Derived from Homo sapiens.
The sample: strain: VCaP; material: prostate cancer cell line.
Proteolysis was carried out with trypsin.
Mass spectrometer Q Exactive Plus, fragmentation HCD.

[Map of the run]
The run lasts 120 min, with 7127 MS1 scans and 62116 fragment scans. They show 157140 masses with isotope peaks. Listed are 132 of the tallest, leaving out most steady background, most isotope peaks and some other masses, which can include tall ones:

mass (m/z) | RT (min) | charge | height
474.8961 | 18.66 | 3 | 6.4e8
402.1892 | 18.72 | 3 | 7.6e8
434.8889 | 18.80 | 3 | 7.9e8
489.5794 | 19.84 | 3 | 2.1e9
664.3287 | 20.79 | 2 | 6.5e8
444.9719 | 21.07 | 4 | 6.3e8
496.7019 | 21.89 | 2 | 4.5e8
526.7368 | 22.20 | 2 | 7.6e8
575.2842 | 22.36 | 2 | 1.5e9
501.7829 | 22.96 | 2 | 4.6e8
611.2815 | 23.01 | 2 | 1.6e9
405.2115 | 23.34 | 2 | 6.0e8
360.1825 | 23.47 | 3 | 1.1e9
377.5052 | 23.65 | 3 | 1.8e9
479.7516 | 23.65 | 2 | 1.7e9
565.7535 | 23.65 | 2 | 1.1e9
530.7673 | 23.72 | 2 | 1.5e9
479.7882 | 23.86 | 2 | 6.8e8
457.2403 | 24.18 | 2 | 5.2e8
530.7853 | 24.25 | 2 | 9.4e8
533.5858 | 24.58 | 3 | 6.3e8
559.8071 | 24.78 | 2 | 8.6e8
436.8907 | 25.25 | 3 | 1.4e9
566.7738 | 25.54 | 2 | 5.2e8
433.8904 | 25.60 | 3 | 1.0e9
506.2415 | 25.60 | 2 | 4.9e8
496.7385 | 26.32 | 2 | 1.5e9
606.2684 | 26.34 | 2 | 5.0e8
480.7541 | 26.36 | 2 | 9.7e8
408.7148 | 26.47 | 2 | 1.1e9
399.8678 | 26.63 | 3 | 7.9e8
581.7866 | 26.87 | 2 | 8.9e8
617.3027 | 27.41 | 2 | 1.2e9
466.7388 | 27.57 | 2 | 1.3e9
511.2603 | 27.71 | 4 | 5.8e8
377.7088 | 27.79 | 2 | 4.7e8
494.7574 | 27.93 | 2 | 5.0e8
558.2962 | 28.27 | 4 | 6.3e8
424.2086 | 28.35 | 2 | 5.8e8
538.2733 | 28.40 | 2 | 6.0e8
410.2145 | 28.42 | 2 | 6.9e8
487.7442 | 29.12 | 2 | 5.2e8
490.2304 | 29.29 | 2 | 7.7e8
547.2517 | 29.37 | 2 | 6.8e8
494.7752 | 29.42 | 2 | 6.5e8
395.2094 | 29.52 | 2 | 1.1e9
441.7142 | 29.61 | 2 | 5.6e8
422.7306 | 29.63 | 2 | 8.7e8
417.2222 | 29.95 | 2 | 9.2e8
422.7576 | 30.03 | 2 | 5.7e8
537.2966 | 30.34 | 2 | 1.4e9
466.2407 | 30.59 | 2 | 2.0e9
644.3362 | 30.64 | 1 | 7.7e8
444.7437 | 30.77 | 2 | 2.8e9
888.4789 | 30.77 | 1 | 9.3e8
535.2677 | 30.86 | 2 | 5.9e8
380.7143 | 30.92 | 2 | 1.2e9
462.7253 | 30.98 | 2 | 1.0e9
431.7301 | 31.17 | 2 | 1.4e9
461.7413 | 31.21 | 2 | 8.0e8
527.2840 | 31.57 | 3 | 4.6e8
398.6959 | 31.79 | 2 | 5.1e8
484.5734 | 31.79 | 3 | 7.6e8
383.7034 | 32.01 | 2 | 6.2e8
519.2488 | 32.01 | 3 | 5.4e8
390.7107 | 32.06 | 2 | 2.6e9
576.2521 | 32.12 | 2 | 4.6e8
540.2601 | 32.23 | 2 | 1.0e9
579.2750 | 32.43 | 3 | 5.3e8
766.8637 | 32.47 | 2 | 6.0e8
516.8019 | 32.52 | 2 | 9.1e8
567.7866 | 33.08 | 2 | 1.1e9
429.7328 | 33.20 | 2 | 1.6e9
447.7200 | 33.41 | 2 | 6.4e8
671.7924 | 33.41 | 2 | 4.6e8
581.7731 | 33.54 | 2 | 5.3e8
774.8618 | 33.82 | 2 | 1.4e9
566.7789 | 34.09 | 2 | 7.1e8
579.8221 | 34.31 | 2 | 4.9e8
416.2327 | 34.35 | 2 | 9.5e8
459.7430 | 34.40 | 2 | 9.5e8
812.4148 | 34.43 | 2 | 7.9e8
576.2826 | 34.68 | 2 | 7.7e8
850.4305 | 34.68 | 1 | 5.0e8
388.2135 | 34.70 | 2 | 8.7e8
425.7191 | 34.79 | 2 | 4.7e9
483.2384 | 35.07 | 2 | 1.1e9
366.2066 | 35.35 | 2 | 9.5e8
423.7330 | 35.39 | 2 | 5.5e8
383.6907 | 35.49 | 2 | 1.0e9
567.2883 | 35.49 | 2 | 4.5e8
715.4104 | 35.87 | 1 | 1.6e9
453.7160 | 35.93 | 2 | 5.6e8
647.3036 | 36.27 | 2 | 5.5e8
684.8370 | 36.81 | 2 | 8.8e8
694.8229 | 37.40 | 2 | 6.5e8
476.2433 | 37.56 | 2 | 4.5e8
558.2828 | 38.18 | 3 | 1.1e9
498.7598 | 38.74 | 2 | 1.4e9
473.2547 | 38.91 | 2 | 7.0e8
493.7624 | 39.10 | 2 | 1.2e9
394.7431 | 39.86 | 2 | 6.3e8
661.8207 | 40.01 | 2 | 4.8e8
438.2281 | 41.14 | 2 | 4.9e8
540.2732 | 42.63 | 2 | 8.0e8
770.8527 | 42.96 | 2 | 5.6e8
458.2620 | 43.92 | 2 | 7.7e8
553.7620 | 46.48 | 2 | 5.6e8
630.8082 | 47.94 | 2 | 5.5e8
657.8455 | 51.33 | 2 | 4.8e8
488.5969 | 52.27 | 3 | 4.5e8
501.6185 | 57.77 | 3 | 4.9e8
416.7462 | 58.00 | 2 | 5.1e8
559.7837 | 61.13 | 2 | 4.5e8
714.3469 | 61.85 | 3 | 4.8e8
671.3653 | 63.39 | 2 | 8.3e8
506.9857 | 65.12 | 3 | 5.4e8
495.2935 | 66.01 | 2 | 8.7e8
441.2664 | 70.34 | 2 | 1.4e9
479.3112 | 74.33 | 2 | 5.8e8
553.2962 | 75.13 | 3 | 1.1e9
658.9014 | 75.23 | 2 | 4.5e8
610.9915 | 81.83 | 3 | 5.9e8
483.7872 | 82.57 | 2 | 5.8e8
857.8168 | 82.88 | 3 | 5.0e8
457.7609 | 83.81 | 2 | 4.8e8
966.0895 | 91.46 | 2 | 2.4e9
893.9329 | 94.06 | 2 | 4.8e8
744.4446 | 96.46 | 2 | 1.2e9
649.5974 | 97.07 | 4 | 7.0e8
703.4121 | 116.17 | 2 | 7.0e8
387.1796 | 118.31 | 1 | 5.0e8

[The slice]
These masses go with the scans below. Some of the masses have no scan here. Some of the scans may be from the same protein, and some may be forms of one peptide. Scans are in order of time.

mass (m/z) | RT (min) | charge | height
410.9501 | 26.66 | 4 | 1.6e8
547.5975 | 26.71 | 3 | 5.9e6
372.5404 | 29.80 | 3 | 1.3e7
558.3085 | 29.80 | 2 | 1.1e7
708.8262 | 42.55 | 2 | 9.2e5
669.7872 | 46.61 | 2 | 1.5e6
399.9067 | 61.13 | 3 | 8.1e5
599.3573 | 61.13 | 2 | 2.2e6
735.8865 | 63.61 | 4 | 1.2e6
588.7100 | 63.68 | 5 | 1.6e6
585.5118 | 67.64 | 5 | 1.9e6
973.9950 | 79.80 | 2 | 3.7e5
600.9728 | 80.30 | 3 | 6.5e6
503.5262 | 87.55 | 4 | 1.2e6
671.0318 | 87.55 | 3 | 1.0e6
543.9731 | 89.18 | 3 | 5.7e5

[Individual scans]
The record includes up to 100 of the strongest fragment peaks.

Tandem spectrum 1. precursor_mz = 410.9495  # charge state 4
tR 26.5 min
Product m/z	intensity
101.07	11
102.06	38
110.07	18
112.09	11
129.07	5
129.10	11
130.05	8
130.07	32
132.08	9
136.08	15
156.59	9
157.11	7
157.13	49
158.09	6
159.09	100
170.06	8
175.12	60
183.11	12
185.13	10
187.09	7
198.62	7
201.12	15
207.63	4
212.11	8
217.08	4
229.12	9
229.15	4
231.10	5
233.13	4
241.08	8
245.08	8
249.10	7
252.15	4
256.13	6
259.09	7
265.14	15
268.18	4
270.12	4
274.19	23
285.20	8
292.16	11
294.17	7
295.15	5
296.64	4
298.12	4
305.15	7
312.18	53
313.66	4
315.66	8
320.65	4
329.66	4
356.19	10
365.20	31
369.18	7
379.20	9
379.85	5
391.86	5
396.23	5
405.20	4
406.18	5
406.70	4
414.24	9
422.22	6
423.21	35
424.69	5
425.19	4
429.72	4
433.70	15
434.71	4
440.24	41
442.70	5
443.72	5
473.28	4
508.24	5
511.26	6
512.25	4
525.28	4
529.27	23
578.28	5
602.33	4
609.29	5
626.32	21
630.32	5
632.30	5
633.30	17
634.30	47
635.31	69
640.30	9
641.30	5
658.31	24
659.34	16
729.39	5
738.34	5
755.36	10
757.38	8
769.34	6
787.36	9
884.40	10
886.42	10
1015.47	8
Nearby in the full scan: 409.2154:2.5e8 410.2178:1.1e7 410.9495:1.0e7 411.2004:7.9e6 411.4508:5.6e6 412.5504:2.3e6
Candidate: RKEDEVEEWQHR, probability 0.99
Matched peaks:
175.12 → y1+ +R
312.18 → y2+ +H
156.59 → y2++
440.24 → y3+ +Q
626.32 → y4+ +W
313.66 → y4++
755.36 → y5+ +E
884.40 → y6+ +E
442.70 → y6++
285.20 → b2+ +RK
414.24 → b3+ +E
207.63 → b3++
529.27 → b4+ +D
265.14 → b4++
658.31 → b5+ +E
329.66 → b5++
757.38 → b6+ +V
379.20 → b6++
886.42 → b7+ +E
443.72 → b7++
1015.47 → b8+ +E
508.24 → b8++
157.11 → y1-H2O+
158.09 → y1-NH3+
294.17 → y2-H2O+
295.15 → y2-NH3+
422.22 → y3-H2O+
423.21 → y3-NH3+
212.11 → y3-NH3++
609.29 → y4-NH3+
305.15 → y4-NH3++
738.34 → y5-NH3+
369.18 → y5-H2O++
433.70 → y6-H2O++
268.18 → b2-NH3+
396.23 → b3-H2O+
198.62 → b3-H2O++
511.26 → b4-H2O+
512.25 → b4-NH3+
256.13 → b4-H2O++
640.30 → b5-H2O+
320.65 → b5-H2O++
434.71 → b7-H2O++
630.32 → a5+
729.39 → a6+
406.70 → parent-NH3++++
201.12 → internal-EV-CO
217.08 → internal-ED-CO
229.12 → internal-EV
231.10 → internal-EE-CO
241.08 → internal-EE-H2O
245.08 → internal-ED
259.09 → internal-EE
101.07 → imm. Q
102.06 → imm. E
110.07 → imm. H
112.09 → imm. R-NH3
159.09 → imm. W

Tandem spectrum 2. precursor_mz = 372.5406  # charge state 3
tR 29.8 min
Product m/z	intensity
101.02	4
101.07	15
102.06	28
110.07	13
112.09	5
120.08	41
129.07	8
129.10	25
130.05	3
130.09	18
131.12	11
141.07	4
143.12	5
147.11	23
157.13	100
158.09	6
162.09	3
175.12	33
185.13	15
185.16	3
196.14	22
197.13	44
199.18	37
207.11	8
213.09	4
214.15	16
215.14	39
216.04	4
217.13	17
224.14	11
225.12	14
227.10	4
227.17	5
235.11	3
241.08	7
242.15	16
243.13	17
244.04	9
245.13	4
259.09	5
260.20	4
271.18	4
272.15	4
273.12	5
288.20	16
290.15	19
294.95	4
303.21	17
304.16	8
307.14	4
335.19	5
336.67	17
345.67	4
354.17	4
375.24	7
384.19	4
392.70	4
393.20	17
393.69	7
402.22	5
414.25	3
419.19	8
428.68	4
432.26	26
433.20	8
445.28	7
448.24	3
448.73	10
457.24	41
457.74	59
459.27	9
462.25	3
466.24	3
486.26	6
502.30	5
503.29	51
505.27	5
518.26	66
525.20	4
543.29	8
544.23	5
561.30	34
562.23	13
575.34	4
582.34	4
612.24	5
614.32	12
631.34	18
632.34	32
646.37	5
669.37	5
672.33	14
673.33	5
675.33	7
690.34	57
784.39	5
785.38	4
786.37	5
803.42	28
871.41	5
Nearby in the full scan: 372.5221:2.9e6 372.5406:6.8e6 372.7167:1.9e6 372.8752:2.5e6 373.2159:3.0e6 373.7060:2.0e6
Candidate: ALQLEEERK, probability 0.99
Matched peaks:
147.11 → y1+ +K
303.21 → y2+ +R
432.26 → y3+ +E
561.30 → y4+ +E
690.34 → y5+ +E
345.67 → y5++
803.42 → y6+ +L
402.22 → y6++
466.24 → y7++ +Q
185.13 → b2+ +AL
129.10 → y1-H2O+
130.09 → y1-NH3+
414.25 → y3-H2O+
543.29 → y4-H2O+
272.15 → y4-H2O++
672.33 → y5-H2O+
336.67 → y5-H2O++
457.24 → y7-H2O++
457.74 → y7-NH3++
157.13 → a2+
544.23 → internal-EEER
101.07 → imm. Q
102.06 → imm. E
112.09 → imm. R-NH3

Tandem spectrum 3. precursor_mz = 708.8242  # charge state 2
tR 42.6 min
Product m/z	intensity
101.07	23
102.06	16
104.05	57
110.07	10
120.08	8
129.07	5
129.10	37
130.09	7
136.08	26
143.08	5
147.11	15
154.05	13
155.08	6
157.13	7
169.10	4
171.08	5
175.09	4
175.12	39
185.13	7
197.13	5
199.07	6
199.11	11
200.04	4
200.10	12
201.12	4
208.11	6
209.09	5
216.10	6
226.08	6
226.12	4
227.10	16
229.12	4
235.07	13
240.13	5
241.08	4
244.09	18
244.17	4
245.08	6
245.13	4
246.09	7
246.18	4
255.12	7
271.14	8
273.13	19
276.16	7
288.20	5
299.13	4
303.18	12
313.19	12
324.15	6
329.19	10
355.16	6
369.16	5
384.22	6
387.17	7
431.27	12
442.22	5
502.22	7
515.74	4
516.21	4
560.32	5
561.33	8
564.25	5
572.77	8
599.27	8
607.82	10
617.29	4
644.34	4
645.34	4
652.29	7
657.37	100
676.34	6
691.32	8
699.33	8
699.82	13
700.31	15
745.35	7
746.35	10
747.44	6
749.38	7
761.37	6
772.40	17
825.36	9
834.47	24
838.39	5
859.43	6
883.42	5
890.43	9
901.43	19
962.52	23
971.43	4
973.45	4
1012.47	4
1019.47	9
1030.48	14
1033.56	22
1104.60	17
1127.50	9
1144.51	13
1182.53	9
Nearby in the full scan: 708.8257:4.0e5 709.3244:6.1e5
Candidate: [Formyl]-IMNEEDPEKQR, probability 0.85
Matched peaks:
175.12 → y1+ +R
303.18 → y2+ +Q
431.27 → y3+ +K
560.32 → y4+ +E
657.37 → y5+ +P
329.19 → y5++
772.40 → y6+ +D
901.43 → y7+ +E
1030.48 → y8+ +E
515.74 → y8++
1144.51 → y9+ +N
572.77 → y9++
273.13 → b2+ +[Formyl]-IM
387.17 → b3+ +N
516.21 → b4+ +E
883.42 → y7-H2O+
442.22 → y7-H2O++
1012.47 → y8-H2O+
1127.50 → y9-NH3+
564.25 → y9-NH3++
255.12 → b2-H2O+
369.16 → b3-H2O+
245.13 → a2+
699.82 → parent-H2O++
700.31 → parent-NH3++
101.07 → imm. Q
102.06 → imm. E
104.05 → imm. M

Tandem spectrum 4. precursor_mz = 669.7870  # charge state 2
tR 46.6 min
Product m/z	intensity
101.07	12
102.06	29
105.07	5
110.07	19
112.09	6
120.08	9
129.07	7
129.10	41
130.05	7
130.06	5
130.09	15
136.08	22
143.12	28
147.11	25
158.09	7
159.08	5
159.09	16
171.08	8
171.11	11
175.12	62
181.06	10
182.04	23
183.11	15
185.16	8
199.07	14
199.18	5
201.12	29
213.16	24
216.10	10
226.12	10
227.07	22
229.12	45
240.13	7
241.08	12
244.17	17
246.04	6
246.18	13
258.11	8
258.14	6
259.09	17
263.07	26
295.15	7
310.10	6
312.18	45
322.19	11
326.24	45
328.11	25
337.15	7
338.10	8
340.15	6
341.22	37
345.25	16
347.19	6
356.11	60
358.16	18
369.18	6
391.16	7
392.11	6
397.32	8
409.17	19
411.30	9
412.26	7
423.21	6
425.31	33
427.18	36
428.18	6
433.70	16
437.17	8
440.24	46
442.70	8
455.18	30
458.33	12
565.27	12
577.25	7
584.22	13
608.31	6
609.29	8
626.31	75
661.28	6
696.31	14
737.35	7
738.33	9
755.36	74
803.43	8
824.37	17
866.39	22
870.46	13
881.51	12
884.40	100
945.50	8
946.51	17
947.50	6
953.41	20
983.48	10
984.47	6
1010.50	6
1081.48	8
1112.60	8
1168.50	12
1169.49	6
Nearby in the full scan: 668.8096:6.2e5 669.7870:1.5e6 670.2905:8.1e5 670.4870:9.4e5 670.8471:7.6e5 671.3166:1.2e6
Compared with scan 1, this peptide measures about 302.21 Da lighter. Recurring here: that scan's y1+, y2+, y3+, y4+, y5+, y6+ and y6++. Shifted by that mass: that scan's b4+ to 227.07 (b2+ here), b5+ to 356.11 (b3+ here), b6+ to 455.18 (b4+ here), b7+ to 584.22 (b5+ here).
Candidate: ED[Dehydrated]EVEEWQHR, probability 0.60; EDE[Dehydrated]VEEWQHR, probability 0.20; E[Dehydrated]DEVEEWQHR, probability 0.10
The peaks do not settle the modification site.
Matched peaks (first sequence):
175.12 → y1+ +R
312.18 → y2+ +H
440.24 → y3+ +Q
626.31 → y4+ +W
755.36 → y5+ +E
884.40 → y6+ +E
442.70 → y6++
227.07 → b2+ +ED[Dehydrated]
356.11 → b3+ +E
455.18 → b4+ +V
584.22 → b5+ +E
158.09 → y1-NH3+
295.15 → y2-NH3+
423.21 → y3-NH3+
609.29 → y4-NH3+
737.35 → y5-H2O+
738.33 → y5-NH3+
369.18 → y5-H2O++
866.39 → y6-H2O+
433.70 → y6-H2O++
338.10 → b3-H2O+
437.17 → b4-H2O+
102.06 → a1+
199.07 → a2+
328.11 → a3+
427.18 → a4+
201.12 → internal-EV-CO
229.12 → internal-EV
241.08 → internal-EE-H2O
259.09 → internal-EE
340.15 → internal-EVE-H2O
358.16 → internal-EVE
101.07 → imm. Q
110.07 → imm. H
112.09 → imm. R-NH3
159.09 → imm. W

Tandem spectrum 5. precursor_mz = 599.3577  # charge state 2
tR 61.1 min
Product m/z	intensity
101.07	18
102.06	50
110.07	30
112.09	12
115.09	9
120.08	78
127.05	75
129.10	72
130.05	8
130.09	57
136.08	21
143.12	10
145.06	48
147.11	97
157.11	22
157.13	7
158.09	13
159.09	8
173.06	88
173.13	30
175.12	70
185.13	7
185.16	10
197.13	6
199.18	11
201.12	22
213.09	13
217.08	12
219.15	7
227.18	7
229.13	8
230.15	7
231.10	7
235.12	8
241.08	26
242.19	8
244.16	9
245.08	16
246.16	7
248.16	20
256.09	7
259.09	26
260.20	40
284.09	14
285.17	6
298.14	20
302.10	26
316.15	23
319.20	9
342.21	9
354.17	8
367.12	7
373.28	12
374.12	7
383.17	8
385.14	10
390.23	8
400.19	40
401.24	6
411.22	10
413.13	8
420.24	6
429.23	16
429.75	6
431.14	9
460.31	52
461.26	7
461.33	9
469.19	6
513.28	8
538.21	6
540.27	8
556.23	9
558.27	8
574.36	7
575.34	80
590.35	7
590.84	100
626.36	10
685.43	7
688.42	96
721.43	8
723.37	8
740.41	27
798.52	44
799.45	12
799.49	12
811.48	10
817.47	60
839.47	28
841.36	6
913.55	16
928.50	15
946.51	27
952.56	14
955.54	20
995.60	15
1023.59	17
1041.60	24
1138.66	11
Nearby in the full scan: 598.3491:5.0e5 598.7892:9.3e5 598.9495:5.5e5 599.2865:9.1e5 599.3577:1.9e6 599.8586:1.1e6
Candidate: RQDLLNVLAR, probability 0.99
Matched peaks:
175.12 → y1+ +R
246.16 → y2+ +A
685.43 → y6+
798.52 → y7+ +L
913.55 → y8+ +D
1041.60 → y9+ +Q
285.17 → b2+ +RQ
400.19 → b3+ +D
513.28 → b4+ +L
626.36 → b5+ +L
740.41 → b6+ +N
839.47 → b7+ +V
420.24 → b7++
952.56 → b8+ +L
1023.59 → b9+ +A
157.11 → y1-H2O+
158.09 → y1-NH3+
229.13 → y2-NH3+
342.21 → y3-NH3+
383.17 → b3-NH3+
811.48 → a7+
995.60 → a9+
590.35 → parent-H2O++
590.84 → parent-NH3++
101.07 → imm. Q
112.09 → imm. R-NH3

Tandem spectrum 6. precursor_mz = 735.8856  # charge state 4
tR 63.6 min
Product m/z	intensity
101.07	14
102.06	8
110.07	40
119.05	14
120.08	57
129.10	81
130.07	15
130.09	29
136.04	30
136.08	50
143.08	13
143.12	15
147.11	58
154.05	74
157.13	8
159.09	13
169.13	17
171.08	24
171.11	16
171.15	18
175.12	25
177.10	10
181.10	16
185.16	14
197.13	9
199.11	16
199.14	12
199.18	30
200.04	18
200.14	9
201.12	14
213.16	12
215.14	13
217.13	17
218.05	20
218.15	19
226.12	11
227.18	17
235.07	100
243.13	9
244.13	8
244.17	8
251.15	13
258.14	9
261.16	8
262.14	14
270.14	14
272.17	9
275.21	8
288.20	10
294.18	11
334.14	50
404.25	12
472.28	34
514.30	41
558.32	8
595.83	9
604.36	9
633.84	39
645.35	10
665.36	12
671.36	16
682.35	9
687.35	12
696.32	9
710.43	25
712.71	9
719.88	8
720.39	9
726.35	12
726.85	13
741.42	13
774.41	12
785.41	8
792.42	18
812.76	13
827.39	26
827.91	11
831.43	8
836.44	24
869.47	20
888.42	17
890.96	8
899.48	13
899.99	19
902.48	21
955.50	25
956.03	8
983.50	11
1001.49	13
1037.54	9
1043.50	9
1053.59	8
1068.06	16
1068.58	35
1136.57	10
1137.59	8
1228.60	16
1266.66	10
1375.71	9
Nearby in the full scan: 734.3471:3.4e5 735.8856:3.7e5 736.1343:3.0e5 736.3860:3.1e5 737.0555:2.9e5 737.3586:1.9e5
Candidate: SM[Oxidation]VVADSVSHITQHLQHQALHSISVAK as its M+1 isotope, probability 0.99
Matched peaks:
147.11 → y1+ +K
218.15 → y2+ +A
404.25 → y4+ +SV
604.36 → y6+ +SI
741.42 → y7+ +H
1053.59 → y10+ +QAL
595.83 → y11++ +H
899.48 → y16++
956.03 → y17++ +I
1068.06 → y19++ +SH
774.41 → y21+++ +SV
812.76 → y22+++ +D
836.44 → y23+++ +A
869.47 → y24+++ +V
902.48 → y25+++ +V
235.07 → b2+ +SM[Oxidation]
334.14 → b3+ +V
1043.50 → b19++
129.10 → y1-H2O+
130.09 → y1-NH3+
200.14 → y2-H2O+
201.12 → y2-NH3+
890.96 → y16-NH3++
171.08 → b2-CH4SO+
270.14 → b3-CH4SO+
258.14 → internal-SVA
101.07 → imm. Q
110.07 → imm. H
899.99 → y16++ isotope

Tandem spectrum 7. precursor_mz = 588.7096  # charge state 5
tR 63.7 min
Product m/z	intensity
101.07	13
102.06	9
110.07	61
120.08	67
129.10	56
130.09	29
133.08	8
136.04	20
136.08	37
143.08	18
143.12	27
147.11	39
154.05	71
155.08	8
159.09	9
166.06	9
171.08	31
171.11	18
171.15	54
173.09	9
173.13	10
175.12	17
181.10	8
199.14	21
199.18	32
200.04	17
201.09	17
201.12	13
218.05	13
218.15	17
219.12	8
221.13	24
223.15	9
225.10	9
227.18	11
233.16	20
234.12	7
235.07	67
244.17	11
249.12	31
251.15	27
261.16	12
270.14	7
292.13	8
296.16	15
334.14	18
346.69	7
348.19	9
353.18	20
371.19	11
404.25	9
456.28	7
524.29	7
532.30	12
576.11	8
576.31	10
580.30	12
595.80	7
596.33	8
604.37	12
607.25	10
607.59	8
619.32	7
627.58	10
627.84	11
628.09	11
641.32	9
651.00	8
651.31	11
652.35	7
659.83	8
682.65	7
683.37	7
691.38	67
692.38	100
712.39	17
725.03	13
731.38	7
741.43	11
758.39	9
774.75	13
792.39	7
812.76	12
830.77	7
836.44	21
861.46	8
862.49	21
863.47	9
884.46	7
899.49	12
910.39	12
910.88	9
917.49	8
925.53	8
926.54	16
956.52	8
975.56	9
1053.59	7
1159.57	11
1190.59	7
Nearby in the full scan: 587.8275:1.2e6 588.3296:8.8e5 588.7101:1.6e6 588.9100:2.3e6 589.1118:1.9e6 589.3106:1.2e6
Candidate: SM[Oxidation]VVADSVSHITQHLQHQALHSISVAK, probability 0.99
Matched peaks:
147.11 → y1+ +K
218.15 → y2+ +A
404.25 → y4+ +SV
604.37 → y6+ +SI
741.43 → y7+ +H
925.53 → y9+ +AL
1053.59 → y10+ +Q
899.49 → y16++
683.37 → y18+++ +HI
712.39 → y19+++ +S
812.76 → y22+++ +DSV
836.44 → y23+++ +A
235.07 → b2+ +SM[Oxidation]
334.14 → b3+ +V
129.10 → y1-H2O+
130.09 → y1-NH3+
201.12 → y2-NH3+
171.08 → b2-CH4SO+
270.14 → b3-CH4SO+
1159.57 → b21-H2O++
101.07 → imm. Q
110.07 → imm. H

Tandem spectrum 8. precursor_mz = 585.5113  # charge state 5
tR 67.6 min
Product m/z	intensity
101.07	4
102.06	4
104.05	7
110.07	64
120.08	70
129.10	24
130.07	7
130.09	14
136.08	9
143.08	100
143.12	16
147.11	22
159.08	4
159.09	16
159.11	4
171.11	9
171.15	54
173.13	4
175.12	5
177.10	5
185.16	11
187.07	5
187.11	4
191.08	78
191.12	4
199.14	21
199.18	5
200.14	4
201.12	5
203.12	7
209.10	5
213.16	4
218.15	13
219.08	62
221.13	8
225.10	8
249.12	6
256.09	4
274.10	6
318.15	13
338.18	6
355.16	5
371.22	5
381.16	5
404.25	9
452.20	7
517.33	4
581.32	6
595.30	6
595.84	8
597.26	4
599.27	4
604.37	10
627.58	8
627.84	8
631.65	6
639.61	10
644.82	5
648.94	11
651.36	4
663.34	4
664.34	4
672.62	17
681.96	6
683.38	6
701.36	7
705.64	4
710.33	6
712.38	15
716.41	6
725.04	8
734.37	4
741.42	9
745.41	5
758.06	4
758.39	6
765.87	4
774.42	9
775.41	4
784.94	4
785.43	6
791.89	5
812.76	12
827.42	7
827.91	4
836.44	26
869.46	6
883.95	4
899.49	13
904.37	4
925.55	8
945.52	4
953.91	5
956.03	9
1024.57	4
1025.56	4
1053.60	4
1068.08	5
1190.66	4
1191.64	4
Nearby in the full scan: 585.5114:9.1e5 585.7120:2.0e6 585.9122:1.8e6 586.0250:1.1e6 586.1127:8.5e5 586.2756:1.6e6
Against scan 7, this peptide measures about 15.99 Da lighter. The peaks in common include scan 7's y7+, y9+, y10+, y16++, y18+++, y19+++, y22+++ and y23+++. Shifted by that mass: scan 7's b2+ to 219.08, b3+ to 318.15.
Candidate: SMVVADSVSHITQHLQHQALHSISVAK, probability 0.99
Matched peaks:
147.11 → y1+ +K
218.15 → y2+ +A
159.11 → y3++ +V
404.25 → y4+ +S
517.33 → y5+ +I
604.37 → y6+ +S
741.42 → y7+ +H
371.22 → y7++
925.55 → y9+ +AL
1053.60 → y10+ +Q
1190.66 → y11+ +H
595.84 → y11++
716.41 → y13++ +LQ
784.94 → y14++ +H
899.49 → y16++ +TQ
956.03 → y17++ +I
1024.57 → y18++ +H
683.38 → y18+++
1068.08 → y19++ +S
712.38 → y19+++
745.41 → y20+++ +V
774.42 → y21+++ +S
812.76 → y22+++ +D
836.44 → y23+++ +A
869.46 → y24+++ +V
219.08 → b2+ +SM
318.15 → b3+ +V
129.10 → y1-H2O+
130.09 → y1-NH3+
200.14 → y2-H2O+
201.12 → y2-NH3+
651.36 → y12-NH3++
191.08 → a2+
143.12 → internal-VA-CO
159.08 → internal-AD-CO
171.11 → internal-VA
171.15 → internal-VV-CO
187.07 → internal-AD
187.11 → internal-SV
199.14 → internal-VV
225.10 → internal-SH
256.09 → internal-ADS-H2O
274.10 → internal-ADS
338.18 → internal-SHI
101.07 → imm. Q
104.05 → imm. M
110.07 → imm. H
785.43 → y14++ isotope

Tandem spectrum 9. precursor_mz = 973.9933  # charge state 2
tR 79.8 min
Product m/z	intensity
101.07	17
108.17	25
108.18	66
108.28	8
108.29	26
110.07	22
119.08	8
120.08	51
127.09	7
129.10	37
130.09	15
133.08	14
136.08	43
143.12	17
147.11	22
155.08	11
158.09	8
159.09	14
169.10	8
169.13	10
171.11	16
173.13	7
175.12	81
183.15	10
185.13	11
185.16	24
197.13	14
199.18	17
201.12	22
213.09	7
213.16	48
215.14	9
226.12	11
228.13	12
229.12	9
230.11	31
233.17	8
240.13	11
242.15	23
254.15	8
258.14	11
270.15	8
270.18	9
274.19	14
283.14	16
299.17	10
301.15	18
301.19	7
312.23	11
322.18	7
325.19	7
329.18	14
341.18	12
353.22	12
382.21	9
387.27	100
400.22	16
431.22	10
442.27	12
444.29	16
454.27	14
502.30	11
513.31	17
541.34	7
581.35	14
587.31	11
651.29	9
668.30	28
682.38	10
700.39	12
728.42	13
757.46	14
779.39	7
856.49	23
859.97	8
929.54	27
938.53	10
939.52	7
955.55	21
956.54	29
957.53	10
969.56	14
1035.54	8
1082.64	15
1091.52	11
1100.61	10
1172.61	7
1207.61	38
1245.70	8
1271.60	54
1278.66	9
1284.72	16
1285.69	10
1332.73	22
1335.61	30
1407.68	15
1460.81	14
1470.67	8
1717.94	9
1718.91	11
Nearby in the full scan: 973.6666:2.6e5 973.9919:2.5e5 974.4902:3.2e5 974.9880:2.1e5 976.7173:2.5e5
Candidate: VIVTGAAPM[Oxidation]STSVM[Oxidation]TFFR, probability 0.90
Matched peaks:
175.12 → y1+ +R
322.18 → y2+ +F
1091.52 → y9+
1335.61 → y11+ +PM[Oxidation]
668.30 → y11++
213.16 → b2+ +VI
312.23 → b3+ +V
541.34 → b6+ +TGA
158.09 → y1-NH3+
1271.60 → y11-CH4SO+
185.16 → a2+
120.08 → imm. F

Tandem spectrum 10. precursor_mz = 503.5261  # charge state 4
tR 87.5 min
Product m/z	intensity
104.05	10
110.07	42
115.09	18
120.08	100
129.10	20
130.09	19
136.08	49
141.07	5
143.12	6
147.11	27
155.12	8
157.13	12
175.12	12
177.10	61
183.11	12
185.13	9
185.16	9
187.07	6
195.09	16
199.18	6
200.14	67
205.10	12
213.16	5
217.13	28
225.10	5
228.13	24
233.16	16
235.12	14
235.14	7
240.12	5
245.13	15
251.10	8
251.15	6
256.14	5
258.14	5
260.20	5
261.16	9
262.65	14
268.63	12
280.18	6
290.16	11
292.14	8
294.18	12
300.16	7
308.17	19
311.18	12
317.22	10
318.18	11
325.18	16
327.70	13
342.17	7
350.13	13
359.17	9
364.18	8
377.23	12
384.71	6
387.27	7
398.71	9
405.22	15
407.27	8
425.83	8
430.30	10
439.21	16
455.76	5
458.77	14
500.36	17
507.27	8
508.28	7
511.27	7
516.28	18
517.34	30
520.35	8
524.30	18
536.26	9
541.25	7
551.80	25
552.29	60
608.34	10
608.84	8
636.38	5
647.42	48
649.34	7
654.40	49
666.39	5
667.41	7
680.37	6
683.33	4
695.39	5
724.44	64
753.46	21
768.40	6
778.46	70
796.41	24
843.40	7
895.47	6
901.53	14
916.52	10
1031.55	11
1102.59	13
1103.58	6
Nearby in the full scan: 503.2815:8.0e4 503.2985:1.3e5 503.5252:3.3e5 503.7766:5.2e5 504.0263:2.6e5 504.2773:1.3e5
Candidate: FPHGIPFLADYVHSLGLK, probability 0.99
Matched peaks:
147.11 → y1+ +K
260.20 → y2+ +L
317.22 → y3+ +G
430.30 → y4+ +L
517.34 → y5+ +S
654.40 → y6+ +H
327.70 → y6++
753.46 → y7+ +V
377.23 → y7++
916.52 → y8+ +Y
458.77 → y8++
1031.55 → y9+ +D
516.28 → y9++
1102.59 → y10+ +A
551.80 → y10++
608.34 → y11++ +L
245.13 → b2+ +FP
439.21 → b4+ +HG
552.29 → b5+ +I
649.34 → b6+ +P
325.18 → b6++
796.41 → b7+ +F
398.71 → b7++
129.10 → y1-H2O+
130.09 → y1-NH3+
636.38 → y6-H2O+
507.27 → y9-H2O++
364.18 → b3-H2O+
217.13 → a2+
524.30 → a5+
157.13 → internal-LA-CO
185.13 → internal-LA
187.07 → internal-AD
195.09 → internal-HG
225.10 → internal-HS
233.16 → internal-FL-CO
235.12 → internal-PH
258.14 → internal-SLG
261.16 → internal-FL
292.14 → internal-PHG
300.16 → internal-LAD
308.17 → internal-HGI
350.13 → internal-ADY
405.22 → internal-PHGI
110.07 → imm. H
120.08 → imm. F
136.08 → imm. Y
Further peaks fit a co-eluting peptide: NLMFLVLR (2+), giving y1+ 175.12, b2+ 228.13, b3+ 359.17, y3+ 387.27, y4+ 500.36, y5+ 647.42, y6+ 778.46

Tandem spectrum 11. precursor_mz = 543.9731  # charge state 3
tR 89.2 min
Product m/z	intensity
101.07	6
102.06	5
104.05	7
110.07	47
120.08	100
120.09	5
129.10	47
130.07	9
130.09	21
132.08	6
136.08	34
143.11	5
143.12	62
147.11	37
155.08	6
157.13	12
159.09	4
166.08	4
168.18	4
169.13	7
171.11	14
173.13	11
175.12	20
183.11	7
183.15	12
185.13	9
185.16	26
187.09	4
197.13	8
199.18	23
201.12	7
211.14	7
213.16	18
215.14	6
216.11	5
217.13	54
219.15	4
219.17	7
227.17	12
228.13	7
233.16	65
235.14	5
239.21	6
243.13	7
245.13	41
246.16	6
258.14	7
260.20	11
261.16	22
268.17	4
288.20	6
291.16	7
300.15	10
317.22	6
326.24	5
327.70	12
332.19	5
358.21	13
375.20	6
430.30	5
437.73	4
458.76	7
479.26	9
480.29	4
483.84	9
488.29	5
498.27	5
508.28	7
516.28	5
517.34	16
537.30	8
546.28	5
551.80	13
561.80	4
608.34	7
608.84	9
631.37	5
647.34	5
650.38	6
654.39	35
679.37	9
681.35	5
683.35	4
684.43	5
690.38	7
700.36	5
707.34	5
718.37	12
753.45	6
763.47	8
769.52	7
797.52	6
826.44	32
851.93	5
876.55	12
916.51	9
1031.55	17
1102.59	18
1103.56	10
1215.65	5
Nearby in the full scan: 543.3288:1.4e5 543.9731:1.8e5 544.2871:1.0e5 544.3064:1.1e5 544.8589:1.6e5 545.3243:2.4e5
Relative to scan 10, this peptide measures about 381.18 Da lighter. The peaks in common include scan 10's y6++, y7+, y8++, y9+, y9++, y10+, y10++ and y11++. Shifted by that mass: scan 10's b5+ to 171.11 (b2+ here), b6+ to 268.17 (b3+ here).
Candidate: GIPFLADYVHSLGLK, probability 0.99
Matched peaks:
147.11 → y1+ +K
260.20 → y2+ +L
317.22 → y3+ +G
430.30 → y4+ +L
517.34 → y5+ +S
654.39 → y6+ +H
327.70 → y6++
753.45 → y7+ +V
458.76 → y8++ +Y
1031.55 → y9+ +D
516.28 → y9++
1102.59 → y10+ +A
551.80 → y10++
608.34 → y11++ +L
171.11 → b2+ +GI
268.17 → b3+ +P
129.10 → y1-H2O+
130.09 → y1-NH3+
143.12 → a2+
258.14 → internal-SLG
300.15 → internal-LAD
332.19 → internal-FLA
358.21 → internal-IPF
707.34 → internal-PFLADY
110.07 → imm. H
120.08 → imm. F
136.08 → imm. Y
608.84 → y11++ isotope

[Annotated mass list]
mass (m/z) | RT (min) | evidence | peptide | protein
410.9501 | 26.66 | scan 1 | RKEDEVEEWQHR | EZR
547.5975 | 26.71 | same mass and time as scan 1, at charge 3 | RKEDEVEEWQHR | EZR
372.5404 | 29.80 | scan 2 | ALQLEEERK | EZR
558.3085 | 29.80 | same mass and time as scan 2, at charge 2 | ALQLEEERK | EZR
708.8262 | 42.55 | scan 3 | [Formyl]-IMNEEDPEKQR | CCDC47
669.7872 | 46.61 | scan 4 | ED[Dehydrated]EVEEWQHR (site uncertain) | EZR
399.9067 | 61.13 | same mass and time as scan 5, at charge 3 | RQDLLNVLAR | CCDC47
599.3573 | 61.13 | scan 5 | RQDLLNVLAR | CCDC47
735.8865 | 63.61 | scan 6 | SM[Oxidation]VVADSVSHITQHLQHQALHSISVAK as its M+1 isotope | WASHC4
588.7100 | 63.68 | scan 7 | SM[Oxidation]VVADSVSHITQHLQHQALHSISVAK | WASHC4
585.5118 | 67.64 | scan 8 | SMVVADSVSHITQHLQHQALHSISVAK | WASHC4
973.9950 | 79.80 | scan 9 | VIVTGAAPM[Oxidation]STSVM[Oxidation]TFFR | ACSL5
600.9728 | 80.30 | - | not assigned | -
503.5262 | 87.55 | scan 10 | FPHGIPFLADYVHSLGLK | NAGA
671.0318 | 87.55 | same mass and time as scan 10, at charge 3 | FPHGIPFLADYVHSLGLK | NAGA
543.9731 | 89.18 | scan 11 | GIPFLADYVHSLGLK | NAGA

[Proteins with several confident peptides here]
- Scans 1, 2 and 4: 3 peptides of Ezrin (EZR, P15311). These scans cover residues 372-380 and 437-448 of its 586 residues.
- Scans 3 and 5: 2 peptides of PAT complex subunit CCDC47 (CCDC47, Q96A33). These scans cover residues 227-236 and 444-454 of its 483 residues.
- Scans 10 and 11: 2 peptides of Alpha-N-acetylgalactosaminidase (NAGA, P17050). These scans cover residues 98-115 of its 411 residues.